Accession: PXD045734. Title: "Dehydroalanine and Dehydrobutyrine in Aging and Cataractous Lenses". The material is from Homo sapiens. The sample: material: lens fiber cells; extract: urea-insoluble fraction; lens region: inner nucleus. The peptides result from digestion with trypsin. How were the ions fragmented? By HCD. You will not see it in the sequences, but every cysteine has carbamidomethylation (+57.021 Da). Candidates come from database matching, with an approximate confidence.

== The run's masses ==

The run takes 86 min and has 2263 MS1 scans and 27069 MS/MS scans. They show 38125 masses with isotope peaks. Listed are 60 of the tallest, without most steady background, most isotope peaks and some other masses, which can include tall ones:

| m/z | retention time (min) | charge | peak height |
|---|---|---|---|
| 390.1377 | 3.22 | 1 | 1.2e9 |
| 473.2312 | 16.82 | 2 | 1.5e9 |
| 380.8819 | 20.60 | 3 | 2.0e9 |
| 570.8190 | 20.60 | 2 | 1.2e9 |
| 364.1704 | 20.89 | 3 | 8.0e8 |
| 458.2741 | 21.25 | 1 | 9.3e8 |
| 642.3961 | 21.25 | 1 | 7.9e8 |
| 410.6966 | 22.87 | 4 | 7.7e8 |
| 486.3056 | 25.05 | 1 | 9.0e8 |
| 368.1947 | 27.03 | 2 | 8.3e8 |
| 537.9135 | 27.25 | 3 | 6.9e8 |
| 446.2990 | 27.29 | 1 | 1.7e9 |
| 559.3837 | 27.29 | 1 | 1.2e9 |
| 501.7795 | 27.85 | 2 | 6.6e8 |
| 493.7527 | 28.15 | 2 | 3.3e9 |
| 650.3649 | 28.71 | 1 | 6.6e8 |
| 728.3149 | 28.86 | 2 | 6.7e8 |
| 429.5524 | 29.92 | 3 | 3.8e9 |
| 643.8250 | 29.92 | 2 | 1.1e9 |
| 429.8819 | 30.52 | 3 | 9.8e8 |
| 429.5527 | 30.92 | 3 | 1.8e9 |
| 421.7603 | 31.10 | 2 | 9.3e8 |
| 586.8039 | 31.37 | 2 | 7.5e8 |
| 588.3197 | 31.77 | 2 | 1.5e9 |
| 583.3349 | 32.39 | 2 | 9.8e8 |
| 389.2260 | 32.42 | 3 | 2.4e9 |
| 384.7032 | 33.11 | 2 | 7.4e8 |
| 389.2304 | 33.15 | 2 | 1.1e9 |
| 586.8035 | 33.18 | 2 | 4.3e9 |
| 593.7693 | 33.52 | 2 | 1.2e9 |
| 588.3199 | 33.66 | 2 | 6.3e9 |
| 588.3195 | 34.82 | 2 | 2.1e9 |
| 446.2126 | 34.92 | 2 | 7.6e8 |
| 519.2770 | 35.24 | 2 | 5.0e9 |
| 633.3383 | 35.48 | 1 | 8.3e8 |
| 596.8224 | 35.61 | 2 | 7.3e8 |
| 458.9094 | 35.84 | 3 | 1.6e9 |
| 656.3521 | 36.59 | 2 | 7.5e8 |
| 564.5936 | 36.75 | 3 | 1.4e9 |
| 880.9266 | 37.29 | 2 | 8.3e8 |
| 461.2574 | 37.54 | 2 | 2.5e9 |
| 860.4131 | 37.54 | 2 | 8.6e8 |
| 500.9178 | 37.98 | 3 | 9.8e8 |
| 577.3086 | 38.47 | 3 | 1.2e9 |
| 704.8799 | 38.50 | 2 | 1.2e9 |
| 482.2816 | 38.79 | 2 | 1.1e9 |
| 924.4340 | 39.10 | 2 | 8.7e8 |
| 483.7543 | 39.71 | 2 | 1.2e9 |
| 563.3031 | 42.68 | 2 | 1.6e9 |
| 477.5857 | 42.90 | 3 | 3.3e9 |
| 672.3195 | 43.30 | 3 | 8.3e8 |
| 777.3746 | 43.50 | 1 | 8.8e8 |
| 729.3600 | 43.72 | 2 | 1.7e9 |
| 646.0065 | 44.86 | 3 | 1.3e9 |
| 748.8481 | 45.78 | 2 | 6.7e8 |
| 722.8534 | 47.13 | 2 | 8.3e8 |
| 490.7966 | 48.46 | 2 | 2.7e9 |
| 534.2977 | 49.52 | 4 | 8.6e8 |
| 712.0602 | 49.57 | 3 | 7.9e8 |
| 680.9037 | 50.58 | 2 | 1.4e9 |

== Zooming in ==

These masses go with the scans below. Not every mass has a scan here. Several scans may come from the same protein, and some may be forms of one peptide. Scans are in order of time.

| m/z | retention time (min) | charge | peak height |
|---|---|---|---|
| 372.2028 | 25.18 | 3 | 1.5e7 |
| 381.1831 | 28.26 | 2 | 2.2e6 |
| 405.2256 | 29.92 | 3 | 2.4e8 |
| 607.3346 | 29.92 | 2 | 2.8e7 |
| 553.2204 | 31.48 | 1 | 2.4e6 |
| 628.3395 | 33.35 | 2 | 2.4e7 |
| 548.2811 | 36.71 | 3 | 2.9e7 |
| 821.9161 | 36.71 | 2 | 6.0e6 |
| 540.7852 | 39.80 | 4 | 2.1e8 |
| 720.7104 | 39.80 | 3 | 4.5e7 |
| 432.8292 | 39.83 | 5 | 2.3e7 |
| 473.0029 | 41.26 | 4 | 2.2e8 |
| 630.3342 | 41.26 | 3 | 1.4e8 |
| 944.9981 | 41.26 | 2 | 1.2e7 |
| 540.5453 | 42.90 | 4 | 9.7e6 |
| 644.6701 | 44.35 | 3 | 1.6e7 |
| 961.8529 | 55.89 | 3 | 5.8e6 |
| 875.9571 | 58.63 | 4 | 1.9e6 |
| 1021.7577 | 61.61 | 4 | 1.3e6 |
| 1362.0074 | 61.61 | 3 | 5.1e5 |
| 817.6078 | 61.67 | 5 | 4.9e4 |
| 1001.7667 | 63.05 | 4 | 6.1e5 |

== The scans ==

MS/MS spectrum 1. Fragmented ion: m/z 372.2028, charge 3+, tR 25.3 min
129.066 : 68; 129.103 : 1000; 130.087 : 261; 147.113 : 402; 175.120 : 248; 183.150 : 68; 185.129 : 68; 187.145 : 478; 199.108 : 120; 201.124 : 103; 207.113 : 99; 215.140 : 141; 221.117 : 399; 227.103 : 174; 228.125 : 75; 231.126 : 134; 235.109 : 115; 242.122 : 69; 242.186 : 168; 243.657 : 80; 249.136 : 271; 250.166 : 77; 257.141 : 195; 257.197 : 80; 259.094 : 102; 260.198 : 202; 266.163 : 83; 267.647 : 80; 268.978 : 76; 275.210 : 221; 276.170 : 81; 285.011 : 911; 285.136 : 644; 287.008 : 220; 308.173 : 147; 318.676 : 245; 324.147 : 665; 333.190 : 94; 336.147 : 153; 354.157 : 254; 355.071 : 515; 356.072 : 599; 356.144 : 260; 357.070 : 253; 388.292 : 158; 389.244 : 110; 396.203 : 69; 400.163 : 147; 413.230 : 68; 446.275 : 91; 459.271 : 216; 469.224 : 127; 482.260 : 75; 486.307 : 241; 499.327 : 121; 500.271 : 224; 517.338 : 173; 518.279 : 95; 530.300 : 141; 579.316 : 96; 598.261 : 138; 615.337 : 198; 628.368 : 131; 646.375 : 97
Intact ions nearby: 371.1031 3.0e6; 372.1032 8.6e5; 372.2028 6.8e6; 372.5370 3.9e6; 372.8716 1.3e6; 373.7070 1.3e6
Suggested sequence: unidentified

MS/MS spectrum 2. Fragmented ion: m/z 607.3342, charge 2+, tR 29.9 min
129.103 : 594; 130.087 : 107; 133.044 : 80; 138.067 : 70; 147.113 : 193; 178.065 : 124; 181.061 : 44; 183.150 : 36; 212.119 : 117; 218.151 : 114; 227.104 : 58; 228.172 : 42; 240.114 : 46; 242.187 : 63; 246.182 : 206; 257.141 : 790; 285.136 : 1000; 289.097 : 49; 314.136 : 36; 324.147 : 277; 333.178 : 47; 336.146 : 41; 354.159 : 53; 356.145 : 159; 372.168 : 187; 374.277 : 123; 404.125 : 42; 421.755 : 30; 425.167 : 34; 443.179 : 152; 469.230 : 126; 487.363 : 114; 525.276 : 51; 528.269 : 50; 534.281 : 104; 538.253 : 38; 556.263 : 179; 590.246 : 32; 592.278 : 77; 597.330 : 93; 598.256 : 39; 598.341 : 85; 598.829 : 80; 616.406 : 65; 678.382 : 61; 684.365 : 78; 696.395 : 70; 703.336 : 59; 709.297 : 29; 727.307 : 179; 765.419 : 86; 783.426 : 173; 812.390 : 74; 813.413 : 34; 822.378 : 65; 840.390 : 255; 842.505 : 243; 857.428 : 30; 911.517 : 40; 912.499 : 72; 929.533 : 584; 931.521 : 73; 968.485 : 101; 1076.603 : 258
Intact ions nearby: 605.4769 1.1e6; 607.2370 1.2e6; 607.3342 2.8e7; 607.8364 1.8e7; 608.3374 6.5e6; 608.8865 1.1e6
Suggested sequence: HFSPEELKVK, probability 99%
Protein: Alpha-crystallin B chain (CRYAB, P02511)
Marked peaks:
m/z 129.103: y1-H2O
m/z 130.087: y1-NH3
m/z 147.113: y1
m/z 227.104: int. PE
m/z 228.172: y2-H2O
m/z 242.187: int. LK
m/z 246.182: y2
m/z 257.141: a2
m/z 285.136: b2
m/z 314.136: int. SPE
m/z 354.159: b3-H2O
m/z 356.145: int. PEE
m/z 372.168: b3
m/z 374.277: y3
m/z 421.755: y7^2
m/z 443.179: int. SPEE
m/z 469.230: int. PEEL
m/z 487.363: y4
m/z 525.276: b9-H2O^2
m/z 534.281: b9^2
m/z 597.330: int. PEELK
m/z 616.406: y5
m/z 696.395: int. PEELKV
m/z 709.297: b6-H2O
m/z 727.307: b6
m/z 822.378: b7-H2O
m/z 840.390: b7
m/z 842.505: y7
m/z 911.517: y8-H2O
m/z 912.499: y8-NH3
m/z 929.533: y8
m/z 968.485: b8
m/z 1076.603: y9

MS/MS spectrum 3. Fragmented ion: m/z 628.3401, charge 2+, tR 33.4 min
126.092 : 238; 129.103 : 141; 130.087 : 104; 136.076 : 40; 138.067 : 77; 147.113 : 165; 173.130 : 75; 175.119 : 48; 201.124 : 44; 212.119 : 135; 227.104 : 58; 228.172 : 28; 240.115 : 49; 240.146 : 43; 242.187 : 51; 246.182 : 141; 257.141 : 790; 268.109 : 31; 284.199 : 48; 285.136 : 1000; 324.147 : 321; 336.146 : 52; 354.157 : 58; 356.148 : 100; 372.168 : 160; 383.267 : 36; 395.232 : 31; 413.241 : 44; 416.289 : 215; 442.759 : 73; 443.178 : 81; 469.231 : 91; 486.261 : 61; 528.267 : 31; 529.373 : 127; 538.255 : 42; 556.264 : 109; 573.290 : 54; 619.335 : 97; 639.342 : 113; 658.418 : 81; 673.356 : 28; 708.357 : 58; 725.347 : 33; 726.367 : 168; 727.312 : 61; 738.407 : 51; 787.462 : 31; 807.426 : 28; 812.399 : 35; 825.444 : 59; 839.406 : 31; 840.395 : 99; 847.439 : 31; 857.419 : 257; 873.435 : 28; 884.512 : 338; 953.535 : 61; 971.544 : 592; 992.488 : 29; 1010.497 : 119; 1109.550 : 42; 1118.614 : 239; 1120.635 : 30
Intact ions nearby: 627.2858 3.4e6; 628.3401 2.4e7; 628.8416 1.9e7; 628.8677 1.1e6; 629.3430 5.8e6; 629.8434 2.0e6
Relative to scan 2, the neutral mass is about 42.01 Da heavier. Shared peaks include that scan's b2, b3, b6, b7, y1 and y2. Moved by the same mass: scan 2's b8 to 1010.497, y3 to 416.289, y4 to 529.373, y5 to 658.418, y7 to 884.512.
Suggested sequence: HFSPEELK(ac)VK, probability 90%
Protein: Alpha-crystallin B chain (CRYAB, P02511)
Marked peaks:
m/z 126.092: immonium K(ac)-NH3
m/z 129.103: y1-H2O
m/z 130.087: y1-NH3
m/z 147.113: y1
m/z 227.104: int. PE
m/z 228.172: y2-H2O
m/z 246.182: y2
m/z 257.141: a2
m/z 284.199: int. LK(ac)
m/z 285.136: b2
m/z 354.157: b3-H2O
m/z 356.148: int. PEE
m/z 372.168: b3
m/z 383.267: int. LK(ac)V
m/z 395.232: int. ELK(ac)-H2O
m/z 413.241: int. ELK(ac)
m/z 416.289: y3
m/z 442.759: y7^2
m/z 443.178: int. SPEE
m/z 469.231: int. PEEL
m/z 529.373: y4
m/z 619.335: parent-H2O^2
m/z 639.342: int. PEELK(ac)
m/z 658.418: y5
m/z 727.312: b6
m/z 738.407: int. PEELK(ac)V
m/z 787.462: y6
m/z 812.399: a7
m/z 840.395: b7
m/z 884.512: y7
m/z 953.535: y8-H2O
m/z 971.544: y8
m/z 992.488: b8-H2O
m/z 1010.497: b8
m/z 1118.614: y9

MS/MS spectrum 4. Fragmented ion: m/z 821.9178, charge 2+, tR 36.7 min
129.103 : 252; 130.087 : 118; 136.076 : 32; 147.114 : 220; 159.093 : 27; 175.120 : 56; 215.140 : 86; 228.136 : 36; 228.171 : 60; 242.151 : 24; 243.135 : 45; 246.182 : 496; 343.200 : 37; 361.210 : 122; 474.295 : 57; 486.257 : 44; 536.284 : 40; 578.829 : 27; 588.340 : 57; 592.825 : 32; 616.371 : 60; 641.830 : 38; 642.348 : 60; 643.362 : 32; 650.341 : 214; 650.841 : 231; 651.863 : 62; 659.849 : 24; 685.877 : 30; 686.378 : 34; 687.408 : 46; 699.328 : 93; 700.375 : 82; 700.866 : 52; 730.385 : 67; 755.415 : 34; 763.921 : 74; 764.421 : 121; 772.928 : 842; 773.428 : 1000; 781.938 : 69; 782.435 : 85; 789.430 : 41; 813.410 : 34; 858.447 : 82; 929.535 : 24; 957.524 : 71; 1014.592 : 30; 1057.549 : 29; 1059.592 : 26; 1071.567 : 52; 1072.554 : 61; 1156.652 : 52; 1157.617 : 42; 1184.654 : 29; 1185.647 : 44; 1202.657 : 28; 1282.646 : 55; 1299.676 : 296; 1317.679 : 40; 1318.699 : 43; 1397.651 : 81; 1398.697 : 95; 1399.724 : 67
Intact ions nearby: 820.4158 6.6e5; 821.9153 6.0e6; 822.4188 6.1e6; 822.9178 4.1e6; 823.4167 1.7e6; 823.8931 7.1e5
Suggested sequence: LEKDRFS(ph)VNLDVK, probability 99%
Protein: Alpha-crystallin B chain (CRYAB, P02511)
Marked peaks:
m/z 129.103: y1-H2O
m/z 130.087: y1-NH3
m/z 147.114: y1
m/z 215.140: a2
m/z 228.136: int. NL
m/z 228.171: y2-H2O
m/z 243.135: b2
m/z 246.182: y2
m/z 343.200: y3-H2O
m/z 361.210: y3
m/z 474.295: y4
m/z 486.257: b4
m/z 536.284: b9-H3PO4^2
m/z 588.340: y5
m/z 592.825: b10-H3PO4^2
m/z 650.341: b11-H3PO4^2
m/z 650.841: b11-H3PO4^2 isotope
m/z 651.863: y11-H3PO4^2
m/z 687.408: y6
m/z 699.328: b11^2
m/z 772.928: parent-H3PO4^2
m/z 773.428: parent-H3PO4^2 isotope
m/z 789.430: b6
m/z 813.410: parent-NH3^2
m/z 858.447: b7-H3PO4
m/z 957.524: b8-H3PO4
m/z 1059.592: y9-H3PO4
m/z 1071.567: b9-H3PO4
m/z 1184.654: b10-H3PO4
m/z 1299.676: b11-H3PO4
m/z 1397.651: b11

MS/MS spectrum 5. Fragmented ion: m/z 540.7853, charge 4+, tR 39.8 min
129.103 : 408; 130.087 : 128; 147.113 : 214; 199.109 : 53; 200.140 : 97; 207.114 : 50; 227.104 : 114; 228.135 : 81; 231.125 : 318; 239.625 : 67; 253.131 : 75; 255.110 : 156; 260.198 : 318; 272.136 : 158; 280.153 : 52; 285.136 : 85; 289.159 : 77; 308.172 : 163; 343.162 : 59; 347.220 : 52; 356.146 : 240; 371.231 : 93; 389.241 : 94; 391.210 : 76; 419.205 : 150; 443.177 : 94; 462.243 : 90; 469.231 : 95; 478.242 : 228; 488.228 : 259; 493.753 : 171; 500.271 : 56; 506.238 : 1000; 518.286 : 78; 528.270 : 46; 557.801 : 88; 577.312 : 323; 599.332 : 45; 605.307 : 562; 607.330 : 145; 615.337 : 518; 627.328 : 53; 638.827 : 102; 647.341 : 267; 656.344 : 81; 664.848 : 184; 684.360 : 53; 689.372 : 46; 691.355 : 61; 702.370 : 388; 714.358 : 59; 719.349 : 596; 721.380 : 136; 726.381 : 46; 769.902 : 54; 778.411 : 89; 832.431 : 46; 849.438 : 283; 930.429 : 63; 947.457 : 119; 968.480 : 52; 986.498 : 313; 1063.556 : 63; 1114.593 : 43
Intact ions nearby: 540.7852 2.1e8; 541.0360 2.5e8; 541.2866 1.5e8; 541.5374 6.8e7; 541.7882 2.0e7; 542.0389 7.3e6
Suggested sequence: DRFSVNLDVKHFSPEELK, probability 99%
Protein: Alpha-crystallin B chain (CRYAB, P02511)
Marked peaks:
m/z 129.103: y1-H2O
m/z 130.087: y1-NH3
m/z 147.113: y1
m/z 199.109: int. PE-CO
m/z 200.140: int. NL-CO
m/z 227.104: int. PE
m/z 228.135: int. NL
m/z 255.110: b2-NH3
m/z 260.198: y2
m/z 272.136: b2
m/z 285.136: int. HF
m/z 308.172: y5^2
m/z 343.162: int. NLD
m/z 356.146: int. PEE
m/z 371.231: y3-H2O
m/z 389.241: y3
m/z 391.210: a3
m/z 419.205: b3
m/z 443.177: int. SPEE
m/z 469.231: int. PEEL
m/z 478.242: a4
m/z 488.228: b4-H2O
m/z 493.753: y8^2
m/z 500.271: y4-H2O
m/z 506.238: b4
m/z 518.286: y4
m/z 557.801: y9^2
m/z 577.312: a5
m/z 605.307: b5
m/z 607.330: y10^2
m/z 615.337: y5
m/z 647.341: b11-H2O^2
m/z 656.344: b11^2
m/z 664.848: y11^2
m/z 684.360: y6-H2O
m/z 691.355: a6
m/z 702.370: y6
m/z 719.349: b6
m/z 769.902: y13-NH3^2
m/z 778.411: y13^2
m/z 832.431: b7
m/z 849.438: y7
m/z 930.429: b8-NH3
m/z 947.457: b8
m/z 968.480: y8-H2O
m/z 986.498: y8
m/z 1114.593: y9

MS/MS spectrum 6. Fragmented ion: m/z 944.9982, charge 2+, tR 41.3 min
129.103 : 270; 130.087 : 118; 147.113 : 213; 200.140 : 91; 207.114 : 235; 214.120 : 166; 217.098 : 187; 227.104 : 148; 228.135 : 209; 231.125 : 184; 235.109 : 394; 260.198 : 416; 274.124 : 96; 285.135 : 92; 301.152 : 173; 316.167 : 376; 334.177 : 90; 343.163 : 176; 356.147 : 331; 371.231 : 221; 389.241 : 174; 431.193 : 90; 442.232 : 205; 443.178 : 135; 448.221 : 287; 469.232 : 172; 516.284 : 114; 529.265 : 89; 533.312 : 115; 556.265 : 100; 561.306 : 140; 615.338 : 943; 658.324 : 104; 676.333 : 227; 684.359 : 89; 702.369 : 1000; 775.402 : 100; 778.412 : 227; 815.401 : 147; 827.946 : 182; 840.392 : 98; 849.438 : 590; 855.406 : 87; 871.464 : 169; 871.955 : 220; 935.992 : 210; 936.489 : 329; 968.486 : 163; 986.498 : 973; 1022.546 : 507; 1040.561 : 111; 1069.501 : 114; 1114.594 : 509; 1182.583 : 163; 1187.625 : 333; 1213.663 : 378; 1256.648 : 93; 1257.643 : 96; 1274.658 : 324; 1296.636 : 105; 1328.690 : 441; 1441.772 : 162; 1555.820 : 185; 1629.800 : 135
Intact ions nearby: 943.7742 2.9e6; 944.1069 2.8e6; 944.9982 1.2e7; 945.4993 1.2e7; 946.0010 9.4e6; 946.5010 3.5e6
Against scan 5, this peptide measures about 271.13 Da lighter. Recurring here: scan 5's y2, y3, y5, y6, y7, y8, y9 and y13^2. Shifted by that mass: that scan's b4 to 235.109 (b2 here), b5 to 334.177 (b3 here), b6 to 448.221 (b4 here), b7 to 561.306 (b5 here), b8 to 676.333 (b6 here).
Suggested sequence: FSVNLDVKHFSPEELK, probability 99%
Protein: Alpha-crystallin B chain (CRYAB, P02511)
Marked peaks:
m/z 129.103: y1-H2O
m/z 130.087: y1-NH3
m/z 147.113: y1
m/z 200.140: int. NL-CO
m/z 207.114: a2
m/z 214.120: int. VN
m/z 217.098: b2-H2O
m/z 227.104: int. PE
m/z 228.135: int. NL
m/z 235.109: b2
m/z 260.198: y2
m/z 285.135: int. HF
m/z 301.152: int. SVN
m/z 316.167: b3-H2O
m/z 334.177: b3
m/z 343.163: int. NLD
m/z 356.147: int. PEE
m/z 371.231: y3-H2O
m/z 389.241: y3
m/z 431.193: b4-NH3
m/z 442.232: int. VNLD
m/z 443.178: int. SPEE
m/z 448.221: b4
m/z 469.232: int. PEEL
m/z 533.312: a5
m/z 561.306: b5
m/z 615.338: y5
m/z 658.324: b6-H2O
m/z 676.333: b6
m/z 684.359: y6-H2O
m/z 702.369: y6
m/z 775.402: b7
m/z 778.412: y13^2
m/z 815.401: b14^2
m/z 827.946: y14^2
m/z 849.438: y7
m/z 871.464: y15^2
m/z 935.992: parent-H2O^2
m/z 936.489: parent-NH3^2
m/z 968.486: y8-H2O
m/z 986.498: y8
m/z 1022.546: b9-H2O
m/z 1040.561: b9
m/z 1114.594: y9
m/z 1187.625: b10
m/z 1213.663: y10
m/z 1256.648: b11-H2O
m/z 1257.643: b11-NH3
m/z 1274.658: b11
m/z 1328.690: y11
m/z 1441.772: y12
m/z 1555.820: y13
m/z 1629.800: b14

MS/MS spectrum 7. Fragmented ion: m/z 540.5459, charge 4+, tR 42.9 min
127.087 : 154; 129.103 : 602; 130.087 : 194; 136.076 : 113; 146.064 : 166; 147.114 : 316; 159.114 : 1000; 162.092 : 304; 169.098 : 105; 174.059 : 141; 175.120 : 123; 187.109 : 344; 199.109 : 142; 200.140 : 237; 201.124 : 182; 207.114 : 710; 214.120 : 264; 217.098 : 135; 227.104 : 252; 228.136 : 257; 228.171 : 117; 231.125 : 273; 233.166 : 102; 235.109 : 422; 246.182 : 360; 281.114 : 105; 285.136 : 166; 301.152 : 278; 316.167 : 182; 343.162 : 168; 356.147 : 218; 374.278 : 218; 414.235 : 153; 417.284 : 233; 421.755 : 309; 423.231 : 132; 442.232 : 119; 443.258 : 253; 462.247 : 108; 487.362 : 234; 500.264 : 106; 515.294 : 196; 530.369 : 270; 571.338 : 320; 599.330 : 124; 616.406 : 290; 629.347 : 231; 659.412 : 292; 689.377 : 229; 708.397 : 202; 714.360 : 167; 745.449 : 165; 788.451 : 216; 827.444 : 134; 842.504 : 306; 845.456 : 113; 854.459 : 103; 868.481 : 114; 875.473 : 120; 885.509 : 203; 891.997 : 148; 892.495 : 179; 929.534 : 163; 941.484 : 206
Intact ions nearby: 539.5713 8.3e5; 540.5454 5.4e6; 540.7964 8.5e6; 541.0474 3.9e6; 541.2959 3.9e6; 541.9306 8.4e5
Suggested sequence: no reliable match

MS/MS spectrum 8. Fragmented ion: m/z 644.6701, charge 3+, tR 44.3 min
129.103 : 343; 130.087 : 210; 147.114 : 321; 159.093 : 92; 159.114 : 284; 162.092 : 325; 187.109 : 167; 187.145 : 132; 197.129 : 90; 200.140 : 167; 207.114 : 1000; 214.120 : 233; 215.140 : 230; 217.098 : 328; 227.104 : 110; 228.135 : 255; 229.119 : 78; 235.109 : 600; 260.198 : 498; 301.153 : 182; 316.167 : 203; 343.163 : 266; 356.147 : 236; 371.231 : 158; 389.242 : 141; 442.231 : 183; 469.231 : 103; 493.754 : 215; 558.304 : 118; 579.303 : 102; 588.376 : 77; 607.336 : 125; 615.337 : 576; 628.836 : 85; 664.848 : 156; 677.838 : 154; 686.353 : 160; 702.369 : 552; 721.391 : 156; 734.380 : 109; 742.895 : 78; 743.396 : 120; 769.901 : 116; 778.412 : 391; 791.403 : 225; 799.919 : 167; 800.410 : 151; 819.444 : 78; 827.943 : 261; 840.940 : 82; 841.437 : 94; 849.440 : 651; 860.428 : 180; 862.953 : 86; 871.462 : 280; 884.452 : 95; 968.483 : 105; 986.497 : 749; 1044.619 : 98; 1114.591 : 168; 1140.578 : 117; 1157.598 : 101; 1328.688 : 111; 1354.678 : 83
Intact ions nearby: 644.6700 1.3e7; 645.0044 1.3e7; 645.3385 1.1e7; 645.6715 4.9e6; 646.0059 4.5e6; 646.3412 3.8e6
Against scan 6, this peptide measures about 43.01 Da heavier. Recurring here: that scan's b2, y1, y2, y3, y5, y6, y7 and y8. Moved by the same mass, divided by the ion's charge: scan 6's y9 to 1157.598, y13^2 to 799.919.
Suggested sequence: FSVNLDVK(carb)HFSPEELK, probability 90%
Protein: Alpha-crystallin B chain (CRYAB, P02511)
Marked peaks:
m/z 129.103: y1-H2O
m/z 130.087: y1-NH3
m/z 147.114: y1
m/z 159.114: int. SV-CO
m/z 187.109: int. SV
m/z 200.140: int. NL-CO
m/z 207.114: a2
m/z 214.120: int. VN
m/z 217.098: b2-H2O
m/z 227.104: int. PE
m/z 228.135: int. NL
m/z 229.119: int. LD
m/z 235.109: b2
m/z 260.198: y2
m/z 301.153: int. SVN
m/z 316.167: b3-H2O
m/z 343.163: int. NLD
m/z 356.147: int. PEE
m/z 371.231: y3-H2O
m/z 389.242: y3
m/z 442.231: int. VNLD
m/z 469.231: int. PEEL
m/z 493.754: y8^2
m/z 579.303: y9^2
m/z 615.337: y5
m/z 628.836: y10^2
m/z 677.838: y11-NH3^2
m/z 686.353: y11^2
m/z 702.369: y6
m/z 734.380: y12-NH3^2
m/z 742.895: y12^2
m/z 743.396: y12^2 isotope
m/z 791.403: y13-NH3^2
m/z 799.919: y13^2
m/z 840.940: y14-NH3^2
m/z 841.437: y14-NH3^2 isotope
m/z 849.440: y7
m/z 884.452: b15-H2O^2
m/z 968.483: y8-H2O
m/z 986.497: y8
m/z 1140.578: y9-NH3
m/z 1157.598: y9
m/z 1354.678: y11-NH3

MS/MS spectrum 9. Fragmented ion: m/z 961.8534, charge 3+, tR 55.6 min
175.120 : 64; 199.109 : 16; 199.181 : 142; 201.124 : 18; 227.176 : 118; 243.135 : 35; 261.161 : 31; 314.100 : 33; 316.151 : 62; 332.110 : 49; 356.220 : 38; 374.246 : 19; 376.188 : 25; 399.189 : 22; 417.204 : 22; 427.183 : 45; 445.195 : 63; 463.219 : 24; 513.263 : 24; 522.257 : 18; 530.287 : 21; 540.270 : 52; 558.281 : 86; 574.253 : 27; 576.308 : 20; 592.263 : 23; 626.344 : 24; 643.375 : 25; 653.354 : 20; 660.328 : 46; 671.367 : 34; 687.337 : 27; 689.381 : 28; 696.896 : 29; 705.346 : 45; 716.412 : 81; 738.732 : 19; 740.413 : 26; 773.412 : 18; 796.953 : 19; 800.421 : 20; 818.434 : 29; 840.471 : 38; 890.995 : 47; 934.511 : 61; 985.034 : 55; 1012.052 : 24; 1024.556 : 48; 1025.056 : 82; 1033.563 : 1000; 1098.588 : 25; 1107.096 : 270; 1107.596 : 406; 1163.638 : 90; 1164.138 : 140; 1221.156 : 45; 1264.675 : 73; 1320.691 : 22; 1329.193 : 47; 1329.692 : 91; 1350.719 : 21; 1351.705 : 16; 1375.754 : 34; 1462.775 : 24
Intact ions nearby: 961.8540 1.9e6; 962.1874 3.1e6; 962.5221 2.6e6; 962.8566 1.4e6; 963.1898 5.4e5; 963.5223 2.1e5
Suggested sequence: LLESDLFPTSTSLSPFYLRPPSFLR, probability 99%
Protein: Alpha-crystallin B chain (CRYAB, P02511)
Marked peaks:
m/z 175.120: y1
m/z 199.109: int. PT
m/z 199.181: a2
m/z 201.124: int. SL
m/z 227.176: b2
m/z 243.135: int. LE
m/z 261.161: int. LF
m/z 314.100: int. ESD-H2O
m/z 316.151: int. SDL
m/z 332.110: int. ESD
m/z 356.220: b3
m/z 376.188: int. DLF
m/z 445.195: int. LESD
m/z 463.219: int. SDLF
m/z 530.287: a5
m/z 540.270: b5-H2O
m/z 558.281: b5
m/z 653.354: b6-H2O
m/z 671.367: b6
m/z 696.896: y11^2
m/z 716.412: y6
m/z 740.413: y12^2
m/z 796.953: y13^2
m/z 800.421: b7-H2O
m/z 818.434: b7
m/z 840.471: y14^2
m/z 890.995: y15^2
m/z 934.511: y16^2
m/z 985.034: y17^2
m/z 1024.556: y18-H2O^2
m/z 1025.056: y18-NH3^2
m/z 1033.563: y18^2
m/z 1098.588: y19-NH3^2
m/z 1107.096: y19^2
m/z 1107.596: y19^2 isotope
m/z 1163.638: y20^2
m/z 1164.138: y20^2 isotope
m/z 1221.156: y21^2
m/z 1264.675: y22^2
m/z 1329.193: y23^2
m/z 1329.692: y23^2 isotope
m/z 1375.754: y11-NH3

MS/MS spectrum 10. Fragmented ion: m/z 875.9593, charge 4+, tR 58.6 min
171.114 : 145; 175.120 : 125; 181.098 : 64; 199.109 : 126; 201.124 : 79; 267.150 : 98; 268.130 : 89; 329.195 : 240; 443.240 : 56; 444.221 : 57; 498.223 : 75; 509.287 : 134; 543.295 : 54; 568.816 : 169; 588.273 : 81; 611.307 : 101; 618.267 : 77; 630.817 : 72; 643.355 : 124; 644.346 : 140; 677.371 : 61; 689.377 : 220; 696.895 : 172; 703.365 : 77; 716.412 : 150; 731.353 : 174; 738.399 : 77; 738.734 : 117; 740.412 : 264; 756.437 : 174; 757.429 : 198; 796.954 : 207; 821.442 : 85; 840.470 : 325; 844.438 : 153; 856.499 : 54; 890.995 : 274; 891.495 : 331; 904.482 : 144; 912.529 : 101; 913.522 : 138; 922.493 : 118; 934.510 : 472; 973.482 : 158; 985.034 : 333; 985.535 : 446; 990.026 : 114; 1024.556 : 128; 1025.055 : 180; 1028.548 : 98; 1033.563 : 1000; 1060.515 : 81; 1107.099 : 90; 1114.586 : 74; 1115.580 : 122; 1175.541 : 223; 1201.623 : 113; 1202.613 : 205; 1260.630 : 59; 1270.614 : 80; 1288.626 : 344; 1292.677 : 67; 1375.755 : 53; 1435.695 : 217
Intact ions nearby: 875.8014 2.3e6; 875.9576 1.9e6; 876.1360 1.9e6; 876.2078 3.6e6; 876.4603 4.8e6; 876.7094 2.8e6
Relative to scan 9, this peptide measures about 617.27 Da heavier. Recurring here: that scan's y12^2, y13^2, y14^2, y15^2, y16^2, y17^2, y18^2 and y19^2. Moved by the same mass: that scan's b2 to 844.438 (b7 here), b3 to 973.482 (b8 here), b5 to 1175.541 (b10 here), b6 to 1288.626 (b11 here), b7 to 1435.695 (b12 here).
Suggested sequence: FFGEHLLESDLFPTSTSLSPFYLRPPSFLR, probability 99%
Protein: Alpha-crystallin B chain (CRYAB, P02511)
Marked peaks:
m/z 171.114: int. PT-CO
m/z 175.120: y1
m/z 181.098: int. PT-H2O
m/z 199.109: int. PT
m/z 201.124: int. SL
m/z 267.150: a2
m/z 588.273: b10^2
m/z 618.267: b5
m/z 689.377: y18^3
m/z 696.895: y11^2
m/z 716.412: y6
m/z 731.353: b6
m/z 738.399: y19^3
m/z 738.734: y19^3 isotope
m/z 740.412: y12^2
m/z 796.954: y13^2
m/z 840.470: y14^2
m/z 844.438: b7
m/z 890.995: y15^2
m/z 891.495: y15^2 isotope
m/z 934.510: y16^2
m/z 973.482: b8
m/z 985.034: y17^2
m/z 985.535: y17^2 isotope
m/z 1024.556: y18-H2O^2
m/z 1025.055: y18-NH3^2
m/z 1033.563: y18^2
m/z 1060.515: b9
m/z 1107.099: y19^2
m/z 1175.541: b10
m/z 1260.630: a11
m/z 1270.614: b11-H2O
m/z 1288.626: b11
m/z 1375.755: y11-NH3
m/z 1435.695: b12

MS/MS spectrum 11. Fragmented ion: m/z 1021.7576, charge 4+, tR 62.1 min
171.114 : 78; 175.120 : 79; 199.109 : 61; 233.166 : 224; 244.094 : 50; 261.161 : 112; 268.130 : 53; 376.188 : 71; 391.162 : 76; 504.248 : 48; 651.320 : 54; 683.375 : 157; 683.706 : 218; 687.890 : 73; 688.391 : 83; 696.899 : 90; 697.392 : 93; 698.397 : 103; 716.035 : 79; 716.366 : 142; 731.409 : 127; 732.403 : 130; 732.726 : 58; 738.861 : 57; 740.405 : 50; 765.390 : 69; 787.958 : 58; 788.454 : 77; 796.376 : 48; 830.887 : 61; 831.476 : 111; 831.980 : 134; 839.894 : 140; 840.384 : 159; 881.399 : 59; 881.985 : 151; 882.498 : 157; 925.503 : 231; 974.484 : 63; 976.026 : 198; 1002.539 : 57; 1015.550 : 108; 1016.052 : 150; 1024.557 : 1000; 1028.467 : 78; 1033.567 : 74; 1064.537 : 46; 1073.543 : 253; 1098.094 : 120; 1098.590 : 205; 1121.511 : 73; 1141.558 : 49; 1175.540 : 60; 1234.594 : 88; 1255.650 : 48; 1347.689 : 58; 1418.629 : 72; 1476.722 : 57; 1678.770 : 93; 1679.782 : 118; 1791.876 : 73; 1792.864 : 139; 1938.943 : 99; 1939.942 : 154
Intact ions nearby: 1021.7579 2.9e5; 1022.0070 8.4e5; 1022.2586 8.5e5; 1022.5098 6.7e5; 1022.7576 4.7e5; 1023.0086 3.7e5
Suggested sequence: LFDQFFGEHLLESDLFPTSTSLSPFYLRPPS(ph)FLR, probability 85%
Protein: Alpha-crystallin B chain (CRYAB, P02511)
Marked peaks:
m/z 171.114: int. PT-CO
m/z 175.120: y1
m/z 199.109: int. PT
m/z 233.166: a2
m/z 244.094: int. DQ
m/z 261.161: b2
m/z 376.188: b3
m/z 391.162: int. FDQ
m/z 504.248: b4
m/z 651.320: b5
m/z 687.890: y11-H3PO4^2
m/z 688.391: y11-H3PO4^2 isotope
m/z 698.397: y6-H3PO4
m/z 716.035: y18^3
m/z 716.366: y18^3 isotope
m/z 731.409: y12-H3PO4^2
m/z 738.861: b12^2
m/z 787.958: y13-H3PO4^2
m/z 788.454: y13-H3PO4^2 isotope
m/z 796.376: y6
m/z 830.887: b14-H2O^2
m/z 831.476: y14-H3PO4^2
m/z 831.980: y14-H3PO4^2 isotope
m/z 839.894: b14^2
m/z 881.985: y15-H3PO4^2
m/z 925.503: y16-H3PO4^2
m/z 974.484: y16^2
m/z 976.026: y17-H3PO4^2
m/z 1024.557: y18-H3PO4^2
m/z 1064.537: y18-H2O^2
m/z 1073.543: y18^2
m/z 1098.094: y19-H3PO4^2
m/z 1098.590: y19-H3PO4^2 isotope
m/z 1121.511: b9
m/z 1234.594: b10
m/z 1255.650: y22-H3PO4^2
m/z 1347.689: b11
m/z 1476.722: b12
m/z 1678.770: b14
m/z 1679.782: b14 isotope
m/z 1791.876: b15
m/z 1792.864: b15 isotope
m/z 1938.943: b16
m/z 1939.942: b16 isotope

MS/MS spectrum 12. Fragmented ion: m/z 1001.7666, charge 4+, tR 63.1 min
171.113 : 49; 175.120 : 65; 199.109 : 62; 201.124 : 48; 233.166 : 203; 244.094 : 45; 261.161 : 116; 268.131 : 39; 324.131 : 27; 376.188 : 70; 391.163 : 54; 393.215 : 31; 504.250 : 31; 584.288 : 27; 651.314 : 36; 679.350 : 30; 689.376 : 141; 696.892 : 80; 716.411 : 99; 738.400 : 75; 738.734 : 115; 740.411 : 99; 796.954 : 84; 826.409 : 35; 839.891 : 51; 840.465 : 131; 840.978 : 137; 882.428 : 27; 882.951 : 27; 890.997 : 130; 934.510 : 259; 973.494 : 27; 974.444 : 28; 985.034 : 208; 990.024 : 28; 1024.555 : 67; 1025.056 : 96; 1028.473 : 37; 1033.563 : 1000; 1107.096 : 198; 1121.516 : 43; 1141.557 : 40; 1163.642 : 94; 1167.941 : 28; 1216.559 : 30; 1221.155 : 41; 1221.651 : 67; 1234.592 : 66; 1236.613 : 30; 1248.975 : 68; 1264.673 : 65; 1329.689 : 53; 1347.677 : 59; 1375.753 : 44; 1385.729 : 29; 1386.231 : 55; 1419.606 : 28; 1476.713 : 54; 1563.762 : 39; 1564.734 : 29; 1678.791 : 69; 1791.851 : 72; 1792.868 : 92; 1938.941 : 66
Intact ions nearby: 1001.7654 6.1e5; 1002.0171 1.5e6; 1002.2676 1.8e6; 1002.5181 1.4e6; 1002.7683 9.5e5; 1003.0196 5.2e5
Against scan 11, the neutral mass is about 79.96 Da lighter. The peaks in common include scan 11's b10, b11, b12, b14, b14^2, b15, b16 and y1. Shifted by that mass, divided by the ion's charge: that scan's y6 to 716.411, y16^2 to 934.510, y18^2 to 1033.563, y18^3 to 689.376.
Suggested sequence: LFDQFFGEHLLESDLFPTSTSLSPFYLRPPSFLR, probability 99%
Protein: Alpha-crystallin B chain (CRYAB, P02511)
Marked peaks:
m/z 171.113: int. PT-CO
m/z 175.120: y1
m/z 199.109: int. PT
m/z 201.124: int. SL
m/z 233.166: a2
m/z 244.094: int. DQ
m/z 261.161: b2
m/z 324.131: int. GEH
m/z 376.188: b3
m/z 391.163: int. FDQ
m/z 504.250: b4
m/z 651.314: b5
m/z 689.376: y18^3
m/z 696.892: y11^2
m/z 716.411: y6
m/z 738.400: y19^3
m/z 738.734: y19^3 isotope
m/z 740.411: y12^2
m/z 796.954: y13^2
m/z 839.891: b14^2
m/z 840.465: y14^2
m/z 890.997: y15^2
m/z 934.510: y16^2
m/z 973.494: y33^4
m/z 985.034: y17^2
m/z 1024.555: y18-H2O^2
m/z 1025.056: y18-NH3^2
m/z 1033.563: y18^2
m/z 1107.096: y19^2
m/z 1121.516: b9
m/z 1163.642: y20^2
m/z 1221.155: y21^2
m/z 1221.651: y21^2 isotope
m/z 1234.592: b10
m/z 1264.673: y22^2
m/z 1347.677: b11
m/z 1375.753: y11-NH3
m/z 1385.729: y24^2
m/z 1386.231: y24^2 isotope
m/z 1476.713: b12
m/z 1563.762: b13
m/z 1678.791: b14
m/z 1791.851: b15
m/z 1792.868: b15 isotope
m/z 1938.941: b16

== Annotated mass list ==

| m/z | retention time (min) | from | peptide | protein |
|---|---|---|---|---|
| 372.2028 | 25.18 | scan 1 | unassigned | - |
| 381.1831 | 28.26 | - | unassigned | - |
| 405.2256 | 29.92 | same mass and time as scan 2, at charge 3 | HFSPEELKVK | CRYAB |
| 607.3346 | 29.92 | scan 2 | HFSPEELKVK | CRYAB |
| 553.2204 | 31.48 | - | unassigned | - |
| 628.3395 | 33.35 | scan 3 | HFSPEELK(ac)VK | CRYAB |
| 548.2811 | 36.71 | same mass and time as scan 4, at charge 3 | LEKDRFS(ph)VNLDVK | CRYAB |
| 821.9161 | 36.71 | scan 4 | LEKDRFS(ph)VNLDVK | CRYAB |
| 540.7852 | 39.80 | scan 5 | DRFSVNLDVKHFSPEELK | CRYAB |
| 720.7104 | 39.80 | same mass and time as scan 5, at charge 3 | DRFSVNLDVKHFSPEELK | CRYAB |
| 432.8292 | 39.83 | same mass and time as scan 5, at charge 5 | DRFSVNLDVKHFSPEELK | CRYAB |
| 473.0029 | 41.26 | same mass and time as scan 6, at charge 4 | FSVNLDVKHFSPEELK | CRYAB |
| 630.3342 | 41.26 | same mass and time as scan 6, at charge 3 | FSVNLDVKHFSPEELK | CRYAB |
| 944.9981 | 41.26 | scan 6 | FSVNLDVKHFSPEELK | CRYAB |
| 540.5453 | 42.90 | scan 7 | unassigned | - |
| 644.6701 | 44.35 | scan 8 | FSVNLDVK(carb)HFSPEELK | CRYAB |
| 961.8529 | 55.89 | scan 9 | LLESDLFPTSTSLSPFYLRPPSFLR | CRYAB |
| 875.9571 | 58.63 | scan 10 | FFGEHLLESDLFPTSTSLSPFYLRPPSFLR | CRYAB |
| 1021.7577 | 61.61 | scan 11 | LFDQFFGEHLLESDLFPTSTSLSPFYLRPPS(ph)FLR | CRYAB |
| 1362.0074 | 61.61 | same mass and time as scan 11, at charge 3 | LFDQFFGEHLLESDLFPTSTSLSPFYLRPPS(ph)FLR | CRYAB |
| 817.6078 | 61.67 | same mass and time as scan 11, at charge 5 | LFDQFFGEHLLESDLFPTSTSLSPFYLRPPS(ph)FLR | CRYAB |
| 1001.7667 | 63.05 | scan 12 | LFDQFFGEHLLESDLFPTSTSLSPFYLRPPSFLR | CRYAB |

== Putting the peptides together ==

- Scans 2, 3, 4, 5, 6, 8, 9, 10, 11 and 12: 7 peptides of Alpha-crystallin B chain (CRYAB, P02511). These scans cover residues 23-56 and 70-92 of its 175 residues.